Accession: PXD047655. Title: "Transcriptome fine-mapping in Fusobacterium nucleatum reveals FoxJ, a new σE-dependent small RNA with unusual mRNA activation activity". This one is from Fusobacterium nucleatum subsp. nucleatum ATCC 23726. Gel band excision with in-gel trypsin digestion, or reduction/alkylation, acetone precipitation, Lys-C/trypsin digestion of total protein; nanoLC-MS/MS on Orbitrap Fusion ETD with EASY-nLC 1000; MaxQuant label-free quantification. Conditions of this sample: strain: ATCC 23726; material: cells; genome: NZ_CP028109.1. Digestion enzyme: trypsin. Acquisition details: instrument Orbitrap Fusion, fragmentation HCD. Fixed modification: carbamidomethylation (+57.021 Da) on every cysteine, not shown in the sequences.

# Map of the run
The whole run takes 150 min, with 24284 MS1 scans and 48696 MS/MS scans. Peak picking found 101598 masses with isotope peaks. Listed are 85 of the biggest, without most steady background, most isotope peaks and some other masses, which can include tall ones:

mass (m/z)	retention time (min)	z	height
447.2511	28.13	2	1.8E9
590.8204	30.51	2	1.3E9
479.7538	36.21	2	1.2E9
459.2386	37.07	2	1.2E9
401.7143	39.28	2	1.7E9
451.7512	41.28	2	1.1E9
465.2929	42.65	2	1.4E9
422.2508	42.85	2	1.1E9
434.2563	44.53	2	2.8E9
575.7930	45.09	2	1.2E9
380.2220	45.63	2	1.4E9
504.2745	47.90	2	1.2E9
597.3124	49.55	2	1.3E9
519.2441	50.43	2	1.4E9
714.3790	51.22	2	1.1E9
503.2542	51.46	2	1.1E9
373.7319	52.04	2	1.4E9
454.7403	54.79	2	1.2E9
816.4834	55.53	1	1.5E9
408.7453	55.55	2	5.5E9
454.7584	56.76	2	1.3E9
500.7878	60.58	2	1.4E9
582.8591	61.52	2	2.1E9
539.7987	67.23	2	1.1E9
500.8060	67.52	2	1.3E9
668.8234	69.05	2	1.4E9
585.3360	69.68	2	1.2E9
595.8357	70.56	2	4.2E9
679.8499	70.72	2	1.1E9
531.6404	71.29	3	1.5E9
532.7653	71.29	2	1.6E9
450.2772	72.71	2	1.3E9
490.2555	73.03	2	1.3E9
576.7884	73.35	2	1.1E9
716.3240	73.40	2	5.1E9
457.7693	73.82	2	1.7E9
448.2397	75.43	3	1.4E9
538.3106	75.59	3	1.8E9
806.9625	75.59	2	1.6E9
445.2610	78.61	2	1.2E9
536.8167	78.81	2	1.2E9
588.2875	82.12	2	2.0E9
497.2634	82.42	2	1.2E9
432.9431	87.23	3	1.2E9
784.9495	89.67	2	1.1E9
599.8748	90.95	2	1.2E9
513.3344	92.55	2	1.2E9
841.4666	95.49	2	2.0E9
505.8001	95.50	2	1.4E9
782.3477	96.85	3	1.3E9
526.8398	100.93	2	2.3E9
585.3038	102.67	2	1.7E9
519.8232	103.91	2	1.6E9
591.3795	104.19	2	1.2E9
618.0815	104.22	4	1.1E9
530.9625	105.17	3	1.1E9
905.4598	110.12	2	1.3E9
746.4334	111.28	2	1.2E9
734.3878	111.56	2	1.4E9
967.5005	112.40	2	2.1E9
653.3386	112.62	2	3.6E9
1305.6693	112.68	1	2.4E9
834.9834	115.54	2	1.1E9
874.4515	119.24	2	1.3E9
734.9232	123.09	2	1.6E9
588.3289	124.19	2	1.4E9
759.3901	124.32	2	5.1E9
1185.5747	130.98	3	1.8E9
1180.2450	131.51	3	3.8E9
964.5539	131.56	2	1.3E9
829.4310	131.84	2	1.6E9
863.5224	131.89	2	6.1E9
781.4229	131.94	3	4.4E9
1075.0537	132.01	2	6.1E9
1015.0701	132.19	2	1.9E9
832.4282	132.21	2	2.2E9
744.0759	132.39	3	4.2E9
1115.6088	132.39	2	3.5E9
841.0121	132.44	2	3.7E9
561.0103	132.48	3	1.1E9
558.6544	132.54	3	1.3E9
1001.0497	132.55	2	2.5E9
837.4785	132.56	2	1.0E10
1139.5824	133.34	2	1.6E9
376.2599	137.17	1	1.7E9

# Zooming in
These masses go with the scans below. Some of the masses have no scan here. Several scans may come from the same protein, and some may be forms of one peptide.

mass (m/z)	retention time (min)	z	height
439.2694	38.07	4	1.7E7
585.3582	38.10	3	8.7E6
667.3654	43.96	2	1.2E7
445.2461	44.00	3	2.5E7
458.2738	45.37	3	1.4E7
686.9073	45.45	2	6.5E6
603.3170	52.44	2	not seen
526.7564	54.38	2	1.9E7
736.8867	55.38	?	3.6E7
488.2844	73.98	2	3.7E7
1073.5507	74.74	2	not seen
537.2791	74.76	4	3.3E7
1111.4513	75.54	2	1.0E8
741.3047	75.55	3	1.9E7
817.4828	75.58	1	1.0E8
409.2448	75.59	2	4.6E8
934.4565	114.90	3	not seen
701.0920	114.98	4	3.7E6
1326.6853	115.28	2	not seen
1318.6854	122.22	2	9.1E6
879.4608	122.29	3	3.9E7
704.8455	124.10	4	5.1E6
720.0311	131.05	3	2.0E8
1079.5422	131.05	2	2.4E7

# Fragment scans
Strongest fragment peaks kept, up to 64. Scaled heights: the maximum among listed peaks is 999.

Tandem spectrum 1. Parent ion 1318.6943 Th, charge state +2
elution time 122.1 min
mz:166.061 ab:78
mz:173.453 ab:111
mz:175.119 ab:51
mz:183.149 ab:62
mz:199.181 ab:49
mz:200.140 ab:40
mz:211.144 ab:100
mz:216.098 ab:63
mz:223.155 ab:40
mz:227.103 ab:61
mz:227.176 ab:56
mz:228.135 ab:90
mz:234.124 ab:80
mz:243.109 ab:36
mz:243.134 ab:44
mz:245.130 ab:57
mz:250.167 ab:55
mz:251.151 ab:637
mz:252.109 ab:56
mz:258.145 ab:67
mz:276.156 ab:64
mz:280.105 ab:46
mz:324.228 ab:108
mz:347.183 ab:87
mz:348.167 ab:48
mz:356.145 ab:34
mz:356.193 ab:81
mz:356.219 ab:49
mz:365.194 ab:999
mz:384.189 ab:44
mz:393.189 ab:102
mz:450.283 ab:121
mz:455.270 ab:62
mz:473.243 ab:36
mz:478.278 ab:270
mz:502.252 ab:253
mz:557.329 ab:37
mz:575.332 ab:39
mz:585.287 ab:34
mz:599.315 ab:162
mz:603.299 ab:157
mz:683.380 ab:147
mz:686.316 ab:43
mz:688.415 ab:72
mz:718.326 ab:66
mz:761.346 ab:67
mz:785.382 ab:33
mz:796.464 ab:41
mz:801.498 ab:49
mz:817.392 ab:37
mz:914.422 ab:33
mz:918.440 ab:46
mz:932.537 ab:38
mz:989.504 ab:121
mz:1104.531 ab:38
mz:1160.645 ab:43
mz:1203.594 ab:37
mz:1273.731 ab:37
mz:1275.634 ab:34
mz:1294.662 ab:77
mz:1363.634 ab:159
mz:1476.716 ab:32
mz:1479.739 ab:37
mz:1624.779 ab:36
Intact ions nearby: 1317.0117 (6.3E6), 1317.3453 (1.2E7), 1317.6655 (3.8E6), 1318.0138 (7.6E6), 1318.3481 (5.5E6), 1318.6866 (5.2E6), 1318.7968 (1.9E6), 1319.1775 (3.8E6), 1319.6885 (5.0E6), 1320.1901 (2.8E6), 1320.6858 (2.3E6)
Labelled peaks: 183.149: internal-IP-28 | 199.181: internal-LI-28 | 200.140: internal-NI-28 | 211.144: internal-IP | 216.098: internal-NT | 223.155: a(2) | 227.103: internal-PE | 227.176: internal-LI | 228.135: internal-NI | 245.130: internal-IM | 251.151: b(2) | 252.109: internal-HN | 258.145: y(2)-18 | 276.156: y(2) | 324.228: internal-IPL | 347.183: b(3)-18 | 348.167: b(3)-17 | 356.145: internal-PEE | 365.194: b(3) | 450.283: a(4) | 455.270: internal-PLIM | 473.243: internal-IMID | 478.278: b(4) | 502.252: y(4) | 575.332: b(5) | 585.287: y(5)-18 | 603.299: y(5) | 683.380: internal-PLIMID | 688.415: b(6) | 718.326: y(6) | 801.498: b(7) | 817.392: y(7) | 918.440: y(8) | 932.537: b(8) | 1160.645: b(10) | 1273.731: b(11) | 1363.634: y(12) | 1476.716: y(13)
Peptide call: IHNIPLIMIDIPFSNTVDTPEEK
Estimated probability: 0.90

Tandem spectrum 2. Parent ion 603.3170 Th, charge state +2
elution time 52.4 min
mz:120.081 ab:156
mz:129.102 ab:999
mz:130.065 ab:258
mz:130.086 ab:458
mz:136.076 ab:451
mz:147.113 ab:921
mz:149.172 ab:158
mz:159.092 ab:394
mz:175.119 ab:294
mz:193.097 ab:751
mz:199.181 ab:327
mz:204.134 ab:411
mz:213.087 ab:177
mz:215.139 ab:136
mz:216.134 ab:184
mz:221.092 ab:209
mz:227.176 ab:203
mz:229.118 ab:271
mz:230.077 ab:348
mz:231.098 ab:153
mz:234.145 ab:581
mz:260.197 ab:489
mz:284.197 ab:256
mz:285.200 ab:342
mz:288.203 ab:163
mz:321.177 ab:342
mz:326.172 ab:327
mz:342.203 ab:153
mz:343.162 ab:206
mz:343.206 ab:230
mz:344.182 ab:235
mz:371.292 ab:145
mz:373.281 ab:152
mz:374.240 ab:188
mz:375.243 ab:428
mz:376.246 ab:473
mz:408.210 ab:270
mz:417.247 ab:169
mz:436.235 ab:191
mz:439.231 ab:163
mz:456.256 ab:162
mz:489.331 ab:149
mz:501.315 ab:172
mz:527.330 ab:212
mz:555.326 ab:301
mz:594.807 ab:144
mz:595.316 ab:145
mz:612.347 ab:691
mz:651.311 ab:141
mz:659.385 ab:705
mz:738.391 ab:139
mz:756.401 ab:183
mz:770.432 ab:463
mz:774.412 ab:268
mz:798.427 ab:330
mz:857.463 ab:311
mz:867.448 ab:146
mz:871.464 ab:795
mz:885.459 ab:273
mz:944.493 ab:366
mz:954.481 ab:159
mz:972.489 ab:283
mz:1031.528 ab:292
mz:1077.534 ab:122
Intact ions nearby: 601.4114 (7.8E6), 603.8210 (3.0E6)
Labelled peaks: 129.102: y(1)-18 | 130.086: y(1)-17 | 147.113: y(1) | 159.092: immonium W | 216.134: y(2)-18 | 234.145: y(2) | 321.177: y(3) | 342.203: internal-ELV | 408.210: y(4) | 439.231: b(4)-17 | 456.256: b(4) | 527.330: a(5) | 555.326: b(5) | 594.807: parent-17^2 | 595.316: b(6)-17 | 612.347: b(6) | 651.311: y(6) | 770.432: a(7) | 798.427: b(7) | 857.463: a(8) | 867.448: b(8)-18 | 885.459: b(8) | 944.493: a(9) | 954.481: b(9)-18 | 972.489: b(9)
Peptide call: RGELVGWSSSK
Estimated probability: 0.99
Likely co-fragmented peptide: GYNPDGTLVNR [z=2] - 175.119: y(1) | 221.092: b(2) | 501.315: y(4) | 659.385: y(6) | 774.412: y(7) | 871.464: y(8)

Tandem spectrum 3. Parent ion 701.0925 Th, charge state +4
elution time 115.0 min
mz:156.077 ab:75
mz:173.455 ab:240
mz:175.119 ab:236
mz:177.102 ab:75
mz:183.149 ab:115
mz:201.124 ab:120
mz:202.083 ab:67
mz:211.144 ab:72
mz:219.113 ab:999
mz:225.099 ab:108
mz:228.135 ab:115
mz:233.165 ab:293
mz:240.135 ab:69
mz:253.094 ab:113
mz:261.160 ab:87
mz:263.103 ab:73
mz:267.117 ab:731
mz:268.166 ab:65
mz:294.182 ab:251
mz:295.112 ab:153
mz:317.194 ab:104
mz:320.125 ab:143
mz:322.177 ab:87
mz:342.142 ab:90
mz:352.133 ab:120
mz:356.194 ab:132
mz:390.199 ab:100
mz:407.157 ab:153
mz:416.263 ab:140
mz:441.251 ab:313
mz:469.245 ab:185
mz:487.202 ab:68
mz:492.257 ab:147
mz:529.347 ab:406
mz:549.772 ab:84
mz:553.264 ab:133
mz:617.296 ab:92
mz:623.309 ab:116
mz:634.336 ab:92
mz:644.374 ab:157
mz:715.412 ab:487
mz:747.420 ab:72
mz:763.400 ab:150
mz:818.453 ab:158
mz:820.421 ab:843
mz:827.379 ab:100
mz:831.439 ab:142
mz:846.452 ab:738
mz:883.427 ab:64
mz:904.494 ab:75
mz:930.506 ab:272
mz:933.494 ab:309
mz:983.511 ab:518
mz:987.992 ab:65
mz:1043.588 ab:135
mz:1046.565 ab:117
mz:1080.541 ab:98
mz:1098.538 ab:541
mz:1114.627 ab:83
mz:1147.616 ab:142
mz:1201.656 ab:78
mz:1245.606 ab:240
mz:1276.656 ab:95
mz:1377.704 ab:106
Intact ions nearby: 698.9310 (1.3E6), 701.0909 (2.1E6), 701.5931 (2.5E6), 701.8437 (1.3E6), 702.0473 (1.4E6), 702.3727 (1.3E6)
Labelled peaks: 175.119: y(1) | 183.149: internal-PL-28 | 201.124: internal-LS | 211.144: internal-PL | 225.099: internal-N[Deamidated]H-28 | 233.165: internal-LF-28 | 253.094: internal-N[Deamidated]H | 261.160: internal-LF | 263.103: internal-FD | 267.117: a(2) | 295.112: b(2) | 317.194: y(3) | 320.125: internal-GFD | 352.133: b(3) | 407.157: internal-SGFD | 416.263: y(4) | 492.257: y(9)^2 | 529.347: y(5) | 549.772: y(10)^2 | 617.296: internal-PLSGFD | 623.309: y(11)^2 | 644.374: y(6) | 715.412: y(7) | 827.379: b(7) | 846.452: y(8) | 983.511: y(9) | 987.992: y(18)^2 | 1098.538: y(10) | 1245.606: y(11)
Peptide call: YMGYKPSPLSGFDLFN[Deamidated]HMADIVAAR
Estimated probability: 0.99

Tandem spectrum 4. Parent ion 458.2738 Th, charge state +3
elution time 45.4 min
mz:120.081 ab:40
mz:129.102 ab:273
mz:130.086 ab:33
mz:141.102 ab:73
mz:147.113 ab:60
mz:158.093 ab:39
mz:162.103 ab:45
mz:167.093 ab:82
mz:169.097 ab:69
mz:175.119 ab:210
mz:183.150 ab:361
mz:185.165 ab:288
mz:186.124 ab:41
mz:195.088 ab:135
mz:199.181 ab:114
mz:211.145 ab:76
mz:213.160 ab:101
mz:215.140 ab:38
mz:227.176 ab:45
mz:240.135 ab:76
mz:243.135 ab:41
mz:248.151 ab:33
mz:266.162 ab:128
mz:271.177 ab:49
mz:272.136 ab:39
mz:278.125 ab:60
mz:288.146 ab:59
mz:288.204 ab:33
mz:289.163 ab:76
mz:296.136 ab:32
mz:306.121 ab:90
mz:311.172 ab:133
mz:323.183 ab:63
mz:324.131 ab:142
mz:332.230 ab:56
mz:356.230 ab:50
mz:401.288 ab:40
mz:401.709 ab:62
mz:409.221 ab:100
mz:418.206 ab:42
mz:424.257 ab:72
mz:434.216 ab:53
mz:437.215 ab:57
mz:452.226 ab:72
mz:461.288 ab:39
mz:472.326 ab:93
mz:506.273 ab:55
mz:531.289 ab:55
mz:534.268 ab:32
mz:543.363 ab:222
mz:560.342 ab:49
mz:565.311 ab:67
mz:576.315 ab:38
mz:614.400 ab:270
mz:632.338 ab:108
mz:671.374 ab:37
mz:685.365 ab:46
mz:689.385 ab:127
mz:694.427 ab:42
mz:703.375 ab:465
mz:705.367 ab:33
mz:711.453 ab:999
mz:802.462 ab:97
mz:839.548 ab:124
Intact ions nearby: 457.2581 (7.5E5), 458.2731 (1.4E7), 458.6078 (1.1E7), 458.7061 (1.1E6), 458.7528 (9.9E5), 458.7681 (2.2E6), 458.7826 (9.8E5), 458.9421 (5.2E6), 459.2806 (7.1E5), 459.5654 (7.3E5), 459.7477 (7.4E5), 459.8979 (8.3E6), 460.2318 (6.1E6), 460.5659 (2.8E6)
Labelled peaks: 158.093: y(1)-17 | 175.119: y(1) | 183.150: a(2) | 211.145: b(2) | 240.135: internal-PAA | 271.177: y(2)-17 | 288.204: y(2) | 306.121: internal-EGH-18 | 311.172: internal-PAAA | 323.183: internal-GHK | 324.131: internal-EGH | 356.230: y(7)^2 | 401.288: y(3) | 424.257: internal-PAAAI | 437.215: internal-IEGH | 452.226: internal-EGHK | 472.326: y(4) | 506.273: a(5) | 534.268: b(5) | 543.363: y(5) | 614.400: y(6) | 694.427: y(7)-17 | 711.453: y(7) | 839.548: y(8)
Peptide call: PIEGHKPAAAILR
Estimated probability: 0.99

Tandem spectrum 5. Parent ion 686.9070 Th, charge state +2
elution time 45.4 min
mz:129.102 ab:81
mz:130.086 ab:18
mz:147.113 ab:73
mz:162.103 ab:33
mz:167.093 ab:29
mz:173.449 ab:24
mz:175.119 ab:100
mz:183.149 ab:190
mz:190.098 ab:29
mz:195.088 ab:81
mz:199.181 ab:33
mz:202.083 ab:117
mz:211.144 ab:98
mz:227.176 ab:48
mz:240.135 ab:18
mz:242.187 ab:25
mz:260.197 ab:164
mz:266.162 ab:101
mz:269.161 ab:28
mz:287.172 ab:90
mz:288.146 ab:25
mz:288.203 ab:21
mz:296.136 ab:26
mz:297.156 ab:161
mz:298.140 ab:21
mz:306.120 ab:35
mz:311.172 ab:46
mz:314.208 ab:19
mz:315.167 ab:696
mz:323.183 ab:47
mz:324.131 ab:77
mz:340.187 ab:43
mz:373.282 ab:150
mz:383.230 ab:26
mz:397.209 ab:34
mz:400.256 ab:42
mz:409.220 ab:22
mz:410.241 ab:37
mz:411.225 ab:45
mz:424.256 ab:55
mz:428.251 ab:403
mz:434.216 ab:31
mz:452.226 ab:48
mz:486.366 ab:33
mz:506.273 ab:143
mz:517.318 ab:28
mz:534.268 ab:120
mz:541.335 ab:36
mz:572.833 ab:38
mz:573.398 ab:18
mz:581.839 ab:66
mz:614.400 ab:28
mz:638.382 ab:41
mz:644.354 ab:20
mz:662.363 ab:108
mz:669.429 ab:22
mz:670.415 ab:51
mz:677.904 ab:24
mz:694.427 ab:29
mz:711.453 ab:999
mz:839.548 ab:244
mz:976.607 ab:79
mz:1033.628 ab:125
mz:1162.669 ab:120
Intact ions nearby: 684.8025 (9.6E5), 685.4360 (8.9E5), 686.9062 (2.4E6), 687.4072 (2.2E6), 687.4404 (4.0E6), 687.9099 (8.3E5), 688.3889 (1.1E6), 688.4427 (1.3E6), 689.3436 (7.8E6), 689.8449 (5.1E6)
Same neutral mass as scan 4, at another charge and at about the same time. The peaks in common include scan 4's b(2), b(5), y(1), y(2), y(6), y(7) and y(8).
Labelled peaks: 167.093: internal-GH-28 | 175.119: y(1) | 183.149: a(2) | 195.088: internal-GH | 199.181: internal-IL-28 | 211.144: b(2) | 227.176: internal-IL | 240.135: internal-PAA | 266.162: internal-HK | 288.203: y(2) | 306.120: internal-EGH-18 | 311.172: internal-PAAA | 323.183: internal-GHK | 324.131: internal-EGH | 340.187: b(3) | 397.209: b(4) | 424.256: internal-PAAAI | 452.226: internal-EGHK | 506.273: a(5) | 517.318: y(10)^2 | 534.268: b(5) | 572.833: y(11)-18^2 | 581.839: y(11)^2 | 614.400: y(6) | 638.382: y(12)^2 | 644.354: b(6)-18 | 662.363: b(6) | 677.904: parent-18^2 | 694.427: y(7)-17 | 711.453: y(7) | 839.548: y(8) | 976.607: y(9) | 1033.628: y(10) | 1162.669: y(11)
Peptide call: PIEGHKPAAAILR
Estimated probability: 0.99

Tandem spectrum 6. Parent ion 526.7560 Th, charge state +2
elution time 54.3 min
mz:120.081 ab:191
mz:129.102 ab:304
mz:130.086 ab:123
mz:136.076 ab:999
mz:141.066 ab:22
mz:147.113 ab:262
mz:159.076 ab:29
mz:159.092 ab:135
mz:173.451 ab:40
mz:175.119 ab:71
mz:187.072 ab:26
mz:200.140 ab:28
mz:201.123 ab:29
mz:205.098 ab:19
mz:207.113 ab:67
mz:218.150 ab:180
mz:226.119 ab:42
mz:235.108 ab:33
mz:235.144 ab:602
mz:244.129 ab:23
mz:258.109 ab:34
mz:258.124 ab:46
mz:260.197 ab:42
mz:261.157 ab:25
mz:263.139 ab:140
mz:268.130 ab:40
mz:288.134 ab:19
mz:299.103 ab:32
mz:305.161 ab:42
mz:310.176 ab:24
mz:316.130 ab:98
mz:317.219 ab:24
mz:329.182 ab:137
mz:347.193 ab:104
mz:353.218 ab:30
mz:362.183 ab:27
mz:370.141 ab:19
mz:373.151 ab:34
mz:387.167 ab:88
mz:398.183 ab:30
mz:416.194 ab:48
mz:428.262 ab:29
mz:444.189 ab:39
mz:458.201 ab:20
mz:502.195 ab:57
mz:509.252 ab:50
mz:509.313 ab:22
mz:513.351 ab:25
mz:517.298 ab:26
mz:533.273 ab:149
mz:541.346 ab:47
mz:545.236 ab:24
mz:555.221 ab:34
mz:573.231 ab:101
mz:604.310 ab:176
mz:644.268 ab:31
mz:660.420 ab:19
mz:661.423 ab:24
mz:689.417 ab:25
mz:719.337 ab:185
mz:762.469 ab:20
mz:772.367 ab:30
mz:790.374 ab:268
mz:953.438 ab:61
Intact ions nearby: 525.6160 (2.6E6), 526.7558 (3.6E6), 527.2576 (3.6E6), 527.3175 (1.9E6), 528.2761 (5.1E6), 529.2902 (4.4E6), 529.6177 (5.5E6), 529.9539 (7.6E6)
Labelled peaks: 129.102: y(1)-18 | 130.086: y(1)-17 | 136.076: immonium Y | 147.113: y(1) | 159.076: internal-AN[Deamidated]-28 | 159.092: immonium W | 187.072: internal-AN[Deamidated] | 200.140: y(2)-18 | 201.123: y(2)-17 | 207.113: internal-YA-28 | 218.150: y(2) | 235.108: internal-YA | 235.144: a(2) | 258.109: internal-AN[Deamidated]A | 258.124: internal-AW | 263.139: b(2) | 288.134: internal-WE-28 | 316.130: internal-WE | 329.182: y(3)-18 | 347.193: y(3) | 373.151: internal-N[Deamidated]AW | 387.167: internal-AWE | 444.189: internal-AN[Deamidated]AW | 458.201: internal-AWEA | 502.195: internal-N[Deamidated]AWE | 533.273: y(4) | 604.310: y(5) | 719.337: y(6) | 772.367: y(7)-18 | 790.374: y(7) | 953.438: y(8)
Peptide call: VYAN[Deamidated]AWEAK
Estimated probability: 0.99

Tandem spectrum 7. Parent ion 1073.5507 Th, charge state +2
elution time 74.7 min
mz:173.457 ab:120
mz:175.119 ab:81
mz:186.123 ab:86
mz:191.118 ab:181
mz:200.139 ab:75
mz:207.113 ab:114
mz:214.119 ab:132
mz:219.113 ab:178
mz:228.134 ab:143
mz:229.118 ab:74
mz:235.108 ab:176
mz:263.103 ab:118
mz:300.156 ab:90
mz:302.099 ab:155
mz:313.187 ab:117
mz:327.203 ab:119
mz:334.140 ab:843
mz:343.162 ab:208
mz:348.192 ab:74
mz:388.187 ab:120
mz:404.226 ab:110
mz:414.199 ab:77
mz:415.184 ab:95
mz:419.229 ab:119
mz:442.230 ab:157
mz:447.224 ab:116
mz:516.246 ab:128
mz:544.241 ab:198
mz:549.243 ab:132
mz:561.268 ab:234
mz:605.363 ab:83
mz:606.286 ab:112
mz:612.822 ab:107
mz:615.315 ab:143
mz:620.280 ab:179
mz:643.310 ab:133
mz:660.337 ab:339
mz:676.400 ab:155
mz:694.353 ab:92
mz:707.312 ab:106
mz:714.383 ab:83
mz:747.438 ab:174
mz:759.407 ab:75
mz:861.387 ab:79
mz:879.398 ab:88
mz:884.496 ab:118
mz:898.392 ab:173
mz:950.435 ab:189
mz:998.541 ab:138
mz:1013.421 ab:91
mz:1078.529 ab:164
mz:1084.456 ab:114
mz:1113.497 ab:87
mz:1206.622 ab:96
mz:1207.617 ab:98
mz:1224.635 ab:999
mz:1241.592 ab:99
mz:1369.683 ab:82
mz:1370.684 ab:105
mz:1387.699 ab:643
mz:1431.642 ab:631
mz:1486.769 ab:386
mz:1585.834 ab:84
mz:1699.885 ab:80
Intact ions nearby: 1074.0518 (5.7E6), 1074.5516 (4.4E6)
Labelled peaks: 186.123: internal-NV-28 | 191.118: a(2) | 200.139: internal-AK | 214.119: internal-NV | 219.113: b(2) | 228.134: internal-LN | 229.118: internal-DL | 235.108: internal-FD-28 | 263.103: internal-FD | 313.187: internal-NVV | 327.203: internal-LNV | 334.140: b(3) | 343.162: internal-DLN | 419.229: a(4) | 442.230: internal-DLNV | 447.224: b(4) | 544.241: b(5)-17 | 549.243: internal-PENHA | 561.268: b(5) | 605.363: y(6) | 612.822: y(12)^2 | 620.280: internal-PENHAA | 643.310: b(6)-17 | 660.337: b(6) | 676.400: y(7) | 694.353: y(13)^2 | 747.438: y(8) | 759.407: b(7) | 884.496: y(9) | 998.541: y(10) | 1206.622: y(12)-18 | 1207.617: y(12)-17 | 1224.635: y(12) | 1369.683: y(13)-18 | 1370.684: y(13)-17 | 1387.699: y(13) | 1486.769: y(14) | 1585.834: y(15) | 1699.885: y(16)
Peptide call: AFDLNVVYPENHAASTAAKK
Estimated probability: 0.99

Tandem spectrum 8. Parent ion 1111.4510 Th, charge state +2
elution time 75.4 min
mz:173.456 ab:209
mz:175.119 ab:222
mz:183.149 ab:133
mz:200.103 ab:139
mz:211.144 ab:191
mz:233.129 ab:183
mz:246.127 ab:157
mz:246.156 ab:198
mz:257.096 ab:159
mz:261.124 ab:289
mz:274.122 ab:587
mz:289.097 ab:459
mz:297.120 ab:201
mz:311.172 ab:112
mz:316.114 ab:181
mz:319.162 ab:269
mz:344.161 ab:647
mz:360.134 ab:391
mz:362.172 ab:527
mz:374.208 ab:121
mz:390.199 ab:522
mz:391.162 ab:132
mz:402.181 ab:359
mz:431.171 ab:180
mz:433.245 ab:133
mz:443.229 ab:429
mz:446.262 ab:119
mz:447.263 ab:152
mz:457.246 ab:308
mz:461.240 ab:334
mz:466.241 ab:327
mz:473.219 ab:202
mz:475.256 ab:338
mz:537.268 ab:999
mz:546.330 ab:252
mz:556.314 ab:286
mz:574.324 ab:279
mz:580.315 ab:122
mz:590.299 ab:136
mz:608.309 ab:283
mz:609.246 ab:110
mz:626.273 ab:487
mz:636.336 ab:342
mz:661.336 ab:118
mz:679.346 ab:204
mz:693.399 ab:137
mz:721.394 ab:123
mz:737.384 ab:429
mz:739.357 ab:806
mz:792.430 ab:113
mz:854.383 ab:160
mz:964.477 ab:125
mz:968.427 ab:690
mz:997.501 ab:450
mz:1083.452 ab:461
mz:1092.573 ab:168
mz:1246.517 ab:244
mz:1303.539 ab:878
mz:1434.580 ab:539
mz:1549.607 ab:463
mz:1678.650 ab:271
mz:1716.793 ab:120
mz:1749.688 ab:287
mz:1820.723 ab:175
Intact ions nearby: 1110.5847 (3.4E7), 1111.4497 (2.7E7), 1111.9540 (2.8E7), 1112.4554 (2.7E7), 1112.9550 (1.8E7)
Labelled peaks: 175.119: y(1) | 246.127: a(2) | 246.156: y(2) | 274.122: b(2) | 316.114: internal-AED | 360.134: internal-CQA | 402.181: b(3) | 431.171: internal-CQAA | 466.241: y(4) | 473.219: b(4) | 609.246: y(5)-17 | 626.273: y(5) | 739.357: y(6) | 854.383: y(7) | 968.427: y(8) | 1083.452: y(9) | 1246.517: y(10) | 1303.539: y(11) | 1434.580: y(12) | 1549.607: y(13) | 1678.650: y(14) | 1749.688: y(15) | 1820.723: y(16)
Peptide call: LCQAAEDMGYDNDICGYAR
Estimated probability: 0.99

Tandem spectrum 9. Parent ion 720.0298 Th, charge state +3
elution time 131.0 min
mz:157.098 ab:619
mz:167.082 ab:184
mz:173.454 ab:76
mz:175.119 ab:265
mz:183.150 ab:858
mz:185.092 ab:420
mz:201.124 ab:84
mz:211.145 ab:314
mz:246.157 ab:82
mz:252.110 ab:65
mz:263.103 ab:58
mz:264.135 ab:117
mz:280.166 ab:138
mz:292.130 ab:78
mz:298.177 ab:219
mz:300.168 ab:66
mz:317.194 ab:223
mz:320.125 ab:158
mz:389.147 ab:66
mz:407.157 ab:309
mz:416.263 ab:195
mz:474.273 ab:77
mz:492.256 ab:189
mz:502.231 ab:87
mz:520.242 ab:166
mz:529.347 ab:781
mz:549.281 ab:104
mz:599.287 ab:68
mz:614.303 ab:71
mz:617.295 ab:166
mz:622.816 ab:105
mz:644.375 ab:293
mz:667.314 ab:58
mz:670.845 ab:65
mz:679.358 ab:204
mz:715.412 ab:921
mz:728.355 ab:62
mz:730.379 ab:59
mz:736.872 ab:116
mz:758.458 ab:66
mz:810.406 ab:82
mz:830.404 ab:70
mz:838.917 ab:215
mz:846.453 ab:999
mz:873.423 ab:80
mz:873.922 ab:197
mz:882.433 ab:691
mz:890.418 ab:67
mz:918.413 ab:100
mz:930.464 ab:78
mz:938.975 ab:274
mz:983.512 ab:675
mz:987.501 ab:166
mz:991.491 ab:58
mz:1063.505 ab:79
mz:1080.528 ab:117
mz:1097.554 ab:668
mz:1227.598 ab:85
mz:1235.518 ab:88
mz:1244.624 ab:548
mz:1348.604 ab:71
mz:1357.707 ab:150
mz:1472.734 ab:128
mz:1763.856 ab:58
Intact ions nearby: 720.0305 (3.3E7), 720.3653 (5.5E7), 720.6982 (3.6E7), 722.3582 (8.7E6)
Compared with scan 3, the neutral mass is about 643.27 Da lighter. Shared peaks include that scan's y(3), y(4), y(5), y(6), y(7), y(8), y(9) and y(9)^2.
Labelled peaks: 157.098: a(2) | 167.082: b(2)-18 | 175.119: y(1) | 183.150: internal-PL-28 | 185.092: b(2) | 201.124: internal-LS | 211.145: internal-PL | 246.157: y(2) | 252.110: internal-NH | 263.103: internal-FD | 264.135: b(3)-18 | 280.166: internal-SPL-18 | 292.130: internal-SGF | 298.177: internal-SPL | 300.168: y(3)-17 | 317.194: y(3) | 320.125: internal-GFD | 407.157: internal-SGFD | 416.263: y(4) | 492.256: y(9)^2 | 529.347: y(5) | 549.281: y(10)^2 | 614.303: y(11)-17^2 | 617.295: internal-PLSGFD | 622.816: y(11)^2 | 644.375: y(6) | 670.845: y(12)-17^2 | 679.358: y(12)^2 | 715.412: y(7) | 728.355: y(13)-17^2 | 736.872: y(13)^2 | 810.406: y(14)^2 | 830.404: y(15)-17^2 | 838.917: y(15)^2 | 846.453: y(8) | 873.423: y(16)-18^2 | 873.922: y(16)-17^2 | 882.433: y(16)^2 | 930.464: y(17)-17^2 | 938.975: y(17)^2 | 983.512: y(9) | 987.501: y(18)^2 | 1080.528: y(10)-17 | 1097.554: y(10) | 1227.598: y(11)-17 | 1244.624: y(11) | 1357.707: y(12) | 1472.734: y(13) | 1763.856: y(16)
Peptide call: PSPLSGFDLFNHMADIVAAR
Estimated probability: 0.99

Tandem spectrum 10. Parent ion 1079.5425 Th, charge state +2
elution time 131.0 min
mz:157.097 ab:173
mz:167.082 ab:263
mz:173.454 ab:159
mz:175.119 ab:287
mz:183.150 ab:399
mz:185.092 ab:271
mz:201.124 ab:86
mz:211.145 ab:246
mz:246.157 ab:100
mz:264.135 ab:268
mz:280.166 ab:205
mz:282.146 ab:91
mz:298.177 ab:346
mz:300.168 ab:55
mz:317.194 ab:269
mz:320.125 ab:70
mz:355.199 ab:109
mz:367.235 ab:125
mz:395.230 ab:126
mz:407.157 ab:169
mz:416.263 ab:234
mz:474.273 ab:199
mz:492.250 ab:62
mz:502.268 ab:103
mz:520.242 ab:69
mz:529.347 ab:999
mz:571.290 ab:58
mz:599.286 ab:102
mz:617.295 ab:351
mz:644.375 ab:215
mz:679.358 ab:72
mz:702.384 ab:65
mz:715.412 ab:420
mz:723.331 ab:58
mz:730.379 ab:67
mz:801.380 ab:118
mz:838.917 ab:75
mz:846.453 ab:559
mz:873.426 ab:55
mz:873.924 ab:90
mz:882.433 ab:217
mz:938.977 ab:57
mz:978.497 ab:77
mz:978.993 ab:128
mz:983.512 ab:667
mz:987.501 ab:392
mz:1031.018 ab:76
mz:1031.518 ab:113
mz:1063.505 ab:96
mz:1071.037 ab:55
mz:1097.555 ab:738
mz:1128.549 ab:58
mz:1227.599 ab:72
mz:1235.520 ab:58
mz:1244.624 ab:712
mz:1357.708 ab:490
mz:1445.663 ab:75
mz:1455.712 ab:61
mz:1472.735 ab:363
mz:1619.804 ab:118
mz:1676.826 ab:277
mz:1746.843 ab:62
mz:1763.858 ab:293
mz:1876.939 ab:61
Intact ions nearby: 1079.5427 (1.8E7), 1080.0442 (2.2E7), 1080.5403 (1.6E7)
The same neutral mass as scan 9, at another charge and at about the same time. Recurring here: scan 9's y(12), y(12)^2, y(13), y(15)^2, y(16), y(16)^2, y(17)^2 and y(18)^2.
Labelled peaks: 157.097: a(2) | 167.082: b(2)-18 | 175.119: y(1) | 183.150: internal-PL-28 | 185.092: b(2) | 201.124: internal-LS | 211.145: internal-PL | 246.157: y(2) | 264.135: b(3)-18 | 280.166: internal-SPL-18 | 282.146: b(3) | 298.177: internal-SPL | 300.168: y(3)-17 | 317.194: y(3) | 320.125: internal-GFD | 355.199: internal-PLSG | 367.235: a(4) | 395.230: b(4) | 407.157: internal-SGFD | 416.263: y(4) | 502.268: internal-PLSGF | 529.347: y(5) | 617.295: internal-PLSGFD | 644.375: y(6) | 679.358: y(12)^2 | 715.412: y(7) | 801.380: b(8) | 838.917: y(15)^2 | 846.453: y(8) | 873.426: y(16)-18^2 | 873.924: y(16)-17^2 | 882.433: y(16)^2 | 938.977: y(17)^2 | 978.497: y(18)-18^2 | 978.993: y(18)-17^2 | 983.512: y(9) | 987.501: y(18)^2 | 1031.018: y(19)^2 | 1031.518: y(19)^2 13C | 1071.037: parent-17^2 | 1097.555: y(10) | 1227.599: y(11)-17 | 1244.624: y(11) | 1357.708: y(12) | 1455.712: y(13)-17 | 1472.735: y(13) | 1619.804: y(14) | 1676.826: y(15) | 1746.843: y(16)-17 | 1763.858: y(16) | 1876.939: y(17)
Peptide call: PSPLSGFDLFNHMADIVAAR
Estimated probability: 0.99

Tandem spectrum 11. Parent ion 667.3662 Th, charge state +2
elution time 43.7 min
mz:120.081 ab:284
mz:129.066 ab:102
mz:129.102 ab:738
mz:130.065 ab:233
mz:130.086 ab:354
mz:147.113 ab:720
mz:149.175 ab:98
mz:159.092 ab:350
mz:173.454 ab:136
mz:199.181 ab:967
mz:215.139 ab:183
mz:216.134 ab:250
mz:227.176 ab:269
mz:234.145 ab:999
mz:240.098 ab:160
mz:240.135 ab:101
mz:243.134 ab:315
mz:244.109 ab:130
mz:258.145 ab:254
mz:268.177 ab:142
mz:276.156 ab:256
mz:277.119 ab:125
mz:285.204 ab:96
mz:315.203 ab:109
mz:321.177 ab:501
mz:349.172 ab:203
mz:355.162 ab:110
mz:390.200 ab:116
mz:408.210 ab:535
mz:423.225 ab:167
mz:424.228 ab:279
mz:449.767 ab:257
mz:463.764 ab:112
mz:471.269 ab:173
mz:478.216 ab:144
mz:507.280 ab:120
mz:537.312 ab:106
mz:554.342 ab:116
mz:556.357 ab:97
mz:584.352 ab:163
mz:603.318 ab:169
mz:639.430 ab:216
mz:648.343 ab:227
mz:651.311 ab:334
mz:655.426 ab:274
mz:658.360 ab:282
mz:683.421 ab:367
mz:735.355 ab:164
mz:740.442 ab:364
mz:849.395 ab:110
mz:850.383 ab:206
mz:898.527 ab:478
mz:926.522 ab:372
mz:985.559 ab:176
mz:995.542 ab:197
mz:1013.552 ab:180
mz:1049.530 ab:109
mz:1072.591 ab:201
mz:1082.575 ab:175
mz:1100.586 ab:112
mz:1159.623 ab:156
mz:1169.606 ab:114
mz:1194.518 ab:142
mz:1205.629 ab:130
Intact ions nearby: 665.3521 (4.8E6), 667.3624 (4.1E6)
Compared with scan 2, this peptide measures about 128.10 Da heavier. Recurring here: scan 2's y(1), y(2), y(3), y(4) and y(6). Shifted by that mass: that scan's b(4) to 584.352 (b(5) here), b(5) to 683.421 (b(6) here), b(6) to 740.442 (b(7) here), b(7) to 926.522 (b(8) here), b(8) to 1013.552 (b(9) here).
Labelled peaks: 129.102: y(1)-18 | 130.086: y(1)-17 | 147.113: y(1) | 159.092: immonium W | 215.139: internal-EL-28 | 216.134: y(2)-18 | 234.145: y(2) | 243.134: internal-EL | 244.109: internal-GW | 268.177: b(2)-17 | 285.204: b(2) | 321.177: y(3) | 390.200: y(4)-18 | 408.210: y(4) | 463.764: b(8)^2 | 471.269: b(4) | 507.280: b(9)^2 | 556.357: a(5) | 584.352: b(5) | 603.318: y(11)^2 | 651.311: y(6) | 655.426: a(6) | 658.360: parent-18^2 | 683.421: b(6) | 740.442: b(7) | 898.527: a(8) | 926.522: b(8) | 985.559: a(9) | 995.542: b(9)-18 | 1013.552: b(9) | 1049.530: y(10) | 1072.591: a(10) | 1082.575: b(10)-18 | 1100.586: b(10) | 1169.606: b(11)-18 | 1205.629: y(11)
Peptide call: KRGELVGWSSSK
Estimated probability: 0.99

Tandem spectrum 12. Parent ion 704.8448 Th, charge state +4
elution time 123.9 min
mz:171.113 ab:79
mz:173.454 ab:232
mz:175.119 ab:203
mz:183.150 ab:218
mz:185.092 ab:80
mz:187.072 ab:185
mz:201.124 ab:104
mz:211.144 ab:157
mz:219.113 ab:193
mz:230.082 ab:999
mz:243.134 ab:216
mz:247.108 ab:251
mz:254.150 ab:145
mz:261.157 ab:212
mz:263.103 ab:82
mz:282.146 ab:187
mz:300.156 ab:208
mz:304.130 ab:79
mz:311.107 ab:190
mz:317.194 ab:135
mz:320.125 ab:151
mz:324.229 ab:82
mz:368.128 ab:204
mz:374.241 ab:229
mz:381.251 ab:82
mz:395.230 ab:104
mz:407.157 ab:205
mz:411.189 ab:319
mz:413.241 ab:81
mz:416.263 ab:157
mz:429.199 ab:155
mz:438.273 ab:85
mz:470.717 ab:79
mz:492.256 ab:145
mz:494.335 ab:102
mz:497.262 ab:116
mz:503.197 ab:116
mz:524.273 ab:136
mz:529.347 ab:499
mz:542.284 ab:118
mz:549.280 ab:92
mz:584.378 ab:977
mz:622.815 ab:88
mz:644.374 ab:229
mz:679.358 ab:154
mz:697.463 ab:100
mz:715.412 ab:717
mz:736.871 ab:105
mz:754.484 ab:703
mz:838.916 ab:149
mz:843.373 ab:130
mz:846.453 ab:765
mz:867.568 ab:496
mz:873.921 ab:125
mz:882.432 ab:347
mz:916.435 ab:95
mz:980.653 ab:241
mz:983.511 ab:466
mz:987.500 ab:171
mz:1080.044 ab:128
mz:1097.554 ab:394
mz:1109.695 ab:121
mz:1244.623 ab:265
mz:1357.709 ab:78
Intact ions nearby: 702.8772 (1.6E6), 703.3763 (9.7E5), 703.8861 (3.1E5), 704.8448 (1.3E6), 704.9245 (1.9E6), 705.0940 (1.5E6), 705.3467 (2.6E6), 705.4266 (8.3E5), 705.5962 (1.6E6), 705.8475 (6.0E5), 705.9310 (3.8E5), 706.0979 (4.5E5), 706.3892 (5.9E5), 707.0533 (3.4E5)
Against scan 3, the neutral mass is about 15.01 Da heavier. Recurring here: that scan's y(3), y(4), y(5), y(6), y(7), y(8), y(9) and y(9)^2.
Labelled peaks: 171.113: internal-VA | 175.119: y(1) | 183.150: internal-PL-28 | 185.092: internal-PS | 201.124: internal-LS | 211.144: internal-PL | 247.108: b(2)-64 | 263.103: internal-FD | 282.146: internal-PSP | 304.130: b(3)-64 | 311.107: b(2) | 317.194: y(3) | 320.125: internal-GFD | 368.128: b(3) | 395.230: internal-PSPL | 407.157: internal-SGFD | 416.263: y(4) | 470.717: b(8)^2 | 492.256: y(9)^2 | 529.347: y(5) | 549.280: y(10)^2 | 622.815: y(11)^2 | 644.374: y(6) | 679.358: y(12)^2 | 715.412: y(7) | 736.871: y(13)^2 | 838.916: y(15)^2 | 843.373: b(7) | 846.453: y(8) | 873.921: y(16)-17^2 | 882.432: y(16)^2 | 983.511: y(9) | 987.500: y(18)^2 | 1097.554: y(10) | 1244.623: y(11) | 1357.709: y(12)
Peptide call: YM[Oxidation]GYKPSPLSGFDLFNHMADIVAAR
Estimated probability: 0.99
Likely co-fragmented peptide: EGLELLGIPILNK [z=2] - 187.072: b(2) | 261.157: y(2) | 300.156: b(3) | 374.241: y(3) | 429.199: b(4) | 542.284: b(5) | 584.378: y(5) | 697.463: y(6) | 754.484: y(7) | 867.568: y(8) | 980.653: y(9) | 1109.695: y(10)

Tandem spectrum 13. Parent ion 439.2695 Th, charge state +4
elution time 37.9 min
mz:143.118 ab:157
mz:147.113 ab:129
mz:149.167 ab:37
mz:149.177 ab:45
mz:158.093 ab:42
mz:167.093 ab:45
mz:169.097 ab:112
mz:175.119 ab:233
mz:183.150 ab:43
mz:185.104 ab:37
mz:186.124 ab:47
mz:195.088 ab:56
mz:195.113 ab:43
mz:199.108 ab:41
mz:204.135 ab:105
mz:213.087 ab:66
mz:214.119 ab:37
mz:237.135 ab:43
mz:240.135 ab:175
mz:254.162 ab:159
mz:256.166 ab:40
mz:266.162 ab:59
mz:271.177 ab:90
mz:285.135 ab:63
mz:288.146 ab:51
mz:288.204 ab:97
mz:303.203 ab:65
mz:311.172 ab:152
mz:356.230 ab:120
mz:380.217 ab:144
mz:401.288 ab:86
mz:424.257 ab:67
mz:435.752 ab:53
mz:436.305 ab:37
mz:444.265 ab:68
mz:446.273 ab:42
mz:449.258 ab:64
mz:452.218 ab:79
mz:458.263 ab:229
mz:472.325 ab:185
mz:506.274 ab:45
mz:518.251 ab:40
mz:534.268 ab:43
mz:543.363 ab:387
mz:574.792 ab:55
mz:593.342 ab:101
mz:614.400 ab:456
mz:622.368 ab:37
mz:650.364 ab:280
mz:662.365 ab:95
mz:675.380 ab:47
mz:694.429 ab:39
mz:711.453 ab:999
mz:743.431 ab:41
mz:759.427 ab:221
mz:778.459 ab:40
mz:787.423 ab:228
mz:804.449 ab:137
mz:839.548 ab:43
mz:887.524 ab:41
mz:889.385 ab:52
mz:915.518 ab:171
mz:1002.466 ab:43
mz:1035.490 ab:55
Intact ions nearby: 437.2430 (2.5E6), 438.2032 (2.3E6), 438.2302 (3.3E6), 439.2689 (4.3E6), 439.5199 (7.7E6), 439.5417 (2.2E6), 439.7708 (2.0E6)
Compared with scan 4, the neutral mass is about 381.25 Da heavier. The peaks in common include scan 4's y(2), y(3), y(4), y(5), y(6), y(7), y(7)^2 and y(8). Shifted by that mass: that scan's b(5) to 915.518 (b(8) here).
Labelled peaks: 158.093: y(1)-17 | 167.093: internal-GH-28 | 169.097: internal-PA | 175.119: y(1) | 195.088: internal-GH | 214.119: internal-AAA | 240.135: internal-PAA | 254.162: internal-PR | 256.166: internal-AAI | 266.162: internal-HK | 271.177: y(2)-17 | 288.204: y(2) | 311.172: internal-PAAA | 356.230: y(7)^2 | 401.288: y(3) | 424.257: internal-PAAAI | 449.258: b(8)-18^2 | 458.263: b(8)^2 | 472.325: y(4) | 534.268: internal-PIEGH | 543.363: y(5) | 593.342: internal-PRPIE | 614.400: y(6) | 650.364: internal-PRPIEG | 662.365: internal-PIEGHK | 694.429: y(7)-17 | 711.453: y(7) | 778.459: b(7) | 839.548: y(8) | 887.524: a(8) | 915.518: b(8)
Peptide call: KPRPIEGHKPAAAILR
Estimated probability: 0.99

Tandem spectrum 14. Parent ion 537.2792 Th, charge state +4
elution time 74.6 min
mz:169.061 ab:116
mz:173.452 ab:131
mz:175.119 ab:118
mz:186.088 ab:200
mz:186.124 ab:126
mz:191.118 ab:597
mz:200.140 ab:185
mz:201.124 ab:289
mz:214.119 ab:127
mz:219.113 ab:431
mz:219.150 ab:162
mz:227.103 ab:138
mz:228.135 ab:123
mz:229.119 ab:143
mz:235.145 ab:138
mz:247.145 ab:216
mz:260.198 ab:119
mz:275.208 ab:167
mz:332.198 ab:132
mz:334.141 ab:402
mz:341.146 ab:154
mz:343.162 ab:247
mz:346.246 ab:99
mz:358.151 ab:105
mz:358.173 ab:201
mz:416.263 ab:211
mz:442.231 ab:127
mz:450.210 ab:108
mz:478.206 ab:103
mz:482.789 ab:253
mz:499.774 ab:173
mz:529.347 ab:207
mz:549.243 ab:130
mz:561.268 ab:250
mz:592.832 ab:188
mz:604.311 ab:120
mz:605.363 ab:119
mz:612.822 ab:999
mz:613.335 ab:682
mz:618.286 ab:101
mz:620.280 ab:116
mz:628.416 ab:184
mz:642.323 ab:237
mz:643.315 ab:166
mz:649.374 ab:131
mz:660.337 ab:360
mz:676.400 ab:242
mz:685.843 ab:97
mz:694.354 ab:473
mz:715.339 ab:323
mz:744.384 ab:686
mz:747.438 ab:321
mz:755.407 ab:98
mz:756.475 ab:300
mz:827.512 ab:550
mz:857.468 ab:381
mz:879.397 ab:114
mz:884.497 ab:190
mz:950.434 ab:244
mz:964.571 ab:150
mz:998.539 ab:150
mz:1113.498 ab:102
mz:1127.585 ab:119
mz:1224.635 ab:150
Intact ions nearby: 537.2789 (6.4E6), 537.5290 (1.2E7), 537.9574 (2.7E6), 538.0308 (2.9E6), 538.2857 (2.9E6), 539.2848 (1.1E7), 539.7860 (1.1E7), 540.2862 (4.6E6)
Same neutral mass as scan 7, at another charge and at about the same time. The peaks in common include that scan's y(6), y(7), y(8), y(9), y(10), y(12), y(12)^2 and y(13)^2.
Labelled peaks: 186.124: internal-NV-28 | 191.118: a(2) | 200.140: internal-AK | 201.124: internal-DL-28 | 214.119: internal-NV | 219.113: b(2) | 227.103: internal-PE | 228.135: internal-LN | 229.119: internal-DL | 275.208: y(2) | 334.141: b(3) | 341.146: internal-PEN | 343.162: internal-DLN | 346.246: y(3) | 442.231: internal-DLNV | 478.206: internal-PENH | 499.774: y(10)^2 | 549.243: internal-PENHA | 561.268: b(5) | 604.311: y(12)-17^2 | 605.363: y(6) | 612.822: y(12)^2 | 620.280: internal-PENHAA | 642.323: b(6)-18 | 643.315: b(6)-17 | 660.337: b(6) | 676.400: y(7) | 685.843: y(13)-17^2 | 694.354: y(13)^2 | 747.438: y(8) | 884.497: y(9) | 998.539: y(10) | 1127.585: y(11) | 1224.635: y(12)
Peptide call: AFDLNVVYPENHAASTAAKK
Estimated probability: 0.99

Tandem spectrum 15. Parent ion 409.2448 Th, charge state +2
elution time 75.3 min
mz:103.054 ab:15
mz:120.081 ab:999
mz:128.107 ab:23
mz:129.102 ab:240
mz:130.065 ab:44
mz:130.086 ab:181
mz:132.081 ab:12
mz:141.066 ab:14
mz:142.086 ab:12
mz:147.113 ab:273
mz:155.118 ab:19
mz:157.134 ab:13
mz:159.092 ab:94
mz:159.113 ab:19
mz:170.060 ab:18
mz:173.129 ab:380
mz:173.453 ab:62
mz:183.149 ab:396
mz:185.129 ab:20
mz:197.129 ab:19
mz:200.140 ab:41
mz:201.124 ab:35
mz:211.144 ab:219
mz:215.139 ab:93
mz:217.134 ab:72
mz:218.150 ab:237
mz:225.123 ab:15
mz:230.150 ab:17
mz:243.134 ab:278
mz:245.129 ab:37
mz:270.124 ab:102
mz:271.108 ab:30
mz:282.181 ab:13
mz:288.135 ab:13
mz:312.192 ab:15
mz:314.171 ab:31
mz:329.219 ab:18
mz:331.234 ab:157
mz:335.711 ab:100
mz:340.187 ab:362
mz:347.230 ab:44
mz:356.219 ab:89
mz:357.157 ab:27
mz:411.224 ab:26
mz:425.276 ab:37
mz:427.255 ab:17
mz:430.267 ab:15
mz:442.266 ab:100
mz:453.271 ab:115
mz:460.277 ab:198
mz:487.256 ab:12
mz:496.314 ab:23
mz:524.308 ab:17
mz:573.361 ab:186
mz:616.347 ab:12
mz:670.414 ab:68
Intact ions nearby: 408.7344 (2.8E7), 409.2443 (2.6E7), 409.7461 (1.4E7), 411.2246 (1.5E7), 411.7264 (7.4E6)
Labelled peaks: 120.081: immonium F | 129.102: y(1)-18 | 130.086: y(1)-17 | 147.113: y(1) | 157.134: internal-LA-28 | 183.149: internal-PI-28 | 185.129: internal-LA | 200.140: y(2)-18 | 201.124: y(2)-17 | 211.144: internal-PI | 215.139: internal-IE-28 | 217.134: a(2) | 218.150: y(2) | 225.123: internal-IE-18 | 243.134: internal-IE | 245.129: b(2) | 314.171: internal-ELA | 331.234: y(3) | 335.711: y(6)^2 | 340.187: internal-PIE | 356.219: internal-IEL | 427.255: internal-IELA | 442.266: y(4)-18 | 453.271: internal-PIEL | 460.277: y(4) | 487.256: b(4) | 524.308: internal-PIELA | 573.361: y(5) | 670.414: y(6)
Peptide call: FPIELAK
Estimated probability: 0.99

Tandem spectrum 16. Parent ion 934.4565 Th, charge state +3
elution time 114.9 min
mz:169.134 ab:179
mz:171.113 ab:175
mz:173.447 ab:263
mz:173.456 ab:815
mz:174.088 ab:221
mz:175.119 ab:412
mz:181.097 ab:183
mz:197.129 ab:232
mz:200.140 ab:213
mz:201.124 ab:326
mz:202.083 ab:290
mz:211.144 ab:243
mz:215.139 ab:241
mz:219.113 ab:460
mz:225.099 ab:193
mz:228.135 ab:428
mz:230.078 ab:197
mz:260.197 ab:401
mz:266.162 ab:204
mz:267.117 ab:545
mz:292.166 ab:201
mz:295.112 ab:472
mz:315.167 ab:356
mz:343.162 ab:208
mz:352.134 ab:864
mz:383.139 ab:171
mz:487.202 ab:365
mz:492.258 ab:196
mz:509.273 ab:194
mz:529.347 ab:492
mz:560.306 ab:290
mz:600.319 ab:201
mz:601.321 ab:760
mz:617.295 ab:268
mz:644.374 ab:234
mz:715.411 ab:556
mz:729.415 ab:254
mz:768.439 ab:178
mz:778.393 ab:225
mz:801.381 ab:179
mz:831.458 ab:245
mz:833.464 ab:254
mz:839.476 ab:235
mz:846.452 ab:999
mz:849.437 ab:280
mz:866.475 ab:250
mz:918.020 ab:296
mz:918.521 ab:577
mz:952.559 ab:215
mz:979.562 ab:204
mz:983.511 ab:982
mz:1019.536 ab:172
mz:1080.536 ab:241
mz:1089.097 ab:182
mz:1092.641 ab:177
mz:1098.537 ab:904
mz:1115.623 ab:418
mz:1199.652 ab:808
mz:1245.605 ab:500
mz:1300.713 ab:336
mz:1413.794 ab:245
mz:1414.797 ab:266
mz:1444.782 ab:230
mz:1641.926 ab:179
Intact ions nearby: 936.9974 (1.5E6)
Same neutral mass as scan 3, at another charge and at about the same time. Shared peaks include that scan's y(5), y(6), y(7), y(8), y(9), y(9)^2, y(10) and y(11).
Labelled peaks: 175.119: y(1) | 267.117: a(2) | 295.112: b(2) | 352.134: b(3) | 492.258: y(9)^2 | 529.347: y(5) | 617.295: internal-PLSGFD | 644.374: y(6) | 715.411: y(7) | 846.452: y(8) | 983.511: y(9) | 1080.536: y(10)-18 | 1098.537: y(10) | 1245.605: y(11)
Peptide call: YMGYKPSPLSGFDLFN[Deamidated]HMADIVAAR
Estimated probability: 0.90

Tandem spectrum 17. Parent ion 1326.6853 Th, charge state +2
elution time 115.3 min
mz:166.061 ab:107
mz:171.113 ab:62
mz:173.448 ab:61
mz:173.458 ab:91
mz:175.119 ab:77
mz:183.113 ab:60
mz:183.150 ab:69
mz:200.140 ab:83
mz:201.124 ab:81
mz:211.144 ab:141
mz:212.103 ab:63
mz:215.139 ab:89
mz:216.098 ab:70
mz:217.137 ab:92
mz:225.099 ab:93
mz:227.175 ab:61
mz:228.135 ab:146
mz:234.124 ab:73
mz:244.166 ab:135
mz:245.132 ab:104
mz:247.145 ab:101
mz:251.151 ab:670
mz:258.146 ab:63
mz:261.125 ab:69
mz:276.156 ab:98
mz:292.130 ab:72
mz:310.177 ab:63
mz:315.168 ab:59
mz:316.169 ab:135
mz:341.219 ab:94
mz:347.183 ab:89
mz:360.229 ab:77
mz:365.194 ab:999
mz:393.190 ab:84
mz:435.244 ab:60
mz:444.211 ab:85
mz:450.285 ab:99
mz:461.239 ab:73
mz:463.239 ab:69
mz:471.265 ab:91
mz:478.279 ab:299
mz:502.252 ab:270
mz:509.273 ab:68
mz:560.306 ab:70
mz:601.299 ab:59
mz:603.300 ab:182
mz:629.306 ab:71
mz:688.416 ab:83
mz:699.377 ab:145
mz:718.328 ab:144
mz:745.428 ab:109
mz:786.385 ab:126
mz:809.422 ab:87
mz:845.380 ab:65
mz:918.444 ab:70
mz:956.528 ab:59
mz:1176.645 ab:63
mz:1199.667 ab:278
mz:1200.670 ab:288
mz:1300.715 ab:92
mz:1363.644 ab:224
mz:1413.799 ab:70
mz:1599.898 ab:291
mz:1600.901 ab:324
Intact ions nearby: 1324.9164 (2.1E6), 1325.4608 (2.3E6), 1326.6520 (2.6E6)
Relative to scan 1, this peptide measures about 15.98 Da heavier. Recurring here: scan 1's b(4), b(6), y(2), y(4), y(5), y(6), y(8) and y(12). Shifted by that mass: scan 1's b(10) to 1176.645.
Labelled peaks: 251.151: b(2) | 258.146: y(2)-18 | 276.156: y(2) | 315.168: internal-NTV | 347.183: b(3)-18 | 365.194: b(3) | 450.285: a(4) | 471.265: internal-PLIM[Oxidation] | 478.279: b(4) | 502.252: y(4) | 603.300: y(5) | 688.416: b(6) | 699.377: internal-PLIM[Oxidation]ID | 718.328: y(6) | 918.444: y(8) | 1176.645: b(10) | 1363.644: y(12)
Peptide call: IHNIPLIM[Oxidation]IDIPFSNTVDTPEEK
Estimated probability: 0.99

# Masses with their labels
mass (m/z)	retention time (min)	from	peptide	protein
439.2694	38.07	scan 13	KPRPIEGHKPAAAILR	fldB
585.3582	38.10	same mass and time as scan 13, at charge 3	KPRPIEGHKPAAAILR	fldB
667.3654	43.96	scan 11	KRGELVGWSSSK	fldB
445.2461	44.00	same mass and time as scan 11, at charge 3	KRGELVGWSSSK	fldB
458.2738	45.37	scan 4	PIEGHKPAAAILR	fldB
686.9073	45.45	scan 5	PIEGHKPAAAILR	fldB
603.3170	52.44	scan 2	RGELVGWSSSK	fldB
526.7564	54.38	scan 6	VYAN[Deamidated]AWEAK	fldB
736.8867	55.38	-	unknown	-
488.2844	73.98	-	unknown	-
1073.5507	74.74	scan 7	AFDLNVVYPENHAASTAAKK	fldB
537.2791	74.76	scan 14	AFDLNVVYPENHAASTAAKK	fldB
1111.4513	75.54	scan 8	LCQAAEDMGYDNDICGYAR	fldB
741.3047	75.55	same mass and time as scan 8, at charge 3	LCQAAEDMGYDNDICGYAR	fldB
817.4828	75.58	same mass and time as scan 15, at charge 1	FPIELAK	fldB
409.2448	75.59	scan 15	FPIELAK	fldB
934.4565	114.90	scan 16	YMGYKPSPLSGFDLFN[Deamidated]HMADIVAAR	fldB
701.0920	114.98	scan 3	YMGYKPSPLSGFDLFN[Deamidated]HMADIVAAR	fldB
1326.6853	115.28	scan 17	IHNIPLIM[Oxidation]IDIPFSNTVDTPEEK	fldB
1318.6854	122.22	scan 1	IHNIPLIMIDIPFSNTVDTPEEK	fldB
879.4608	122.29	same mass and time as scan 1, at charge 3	IHNIPLIMIDIPFSNTVDTPEEK	fldB
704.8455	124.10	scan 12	YM[Oxidation]GYKPSPLSGFDLFNHMADIVAAR	fldB
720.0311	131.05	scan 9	PSPLSGFDLFNHMADIVAAR	fldB
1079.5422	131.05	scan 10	PSPLSGFDLFNHMADIVAAR	fldB

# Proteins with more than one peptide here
- Scans 1, 2, 3, 4, 5, 6, 7, 8, 9, 10, 11, 12, 13, 14, 15, 16 and 17: 11 peptides of R-phenyllactate dehydratase, medium subunit (fldB, D5RC20). These scans cover residues 12-27, 33-80, 85-103, 145-167 and 215-239 of its 442 residues.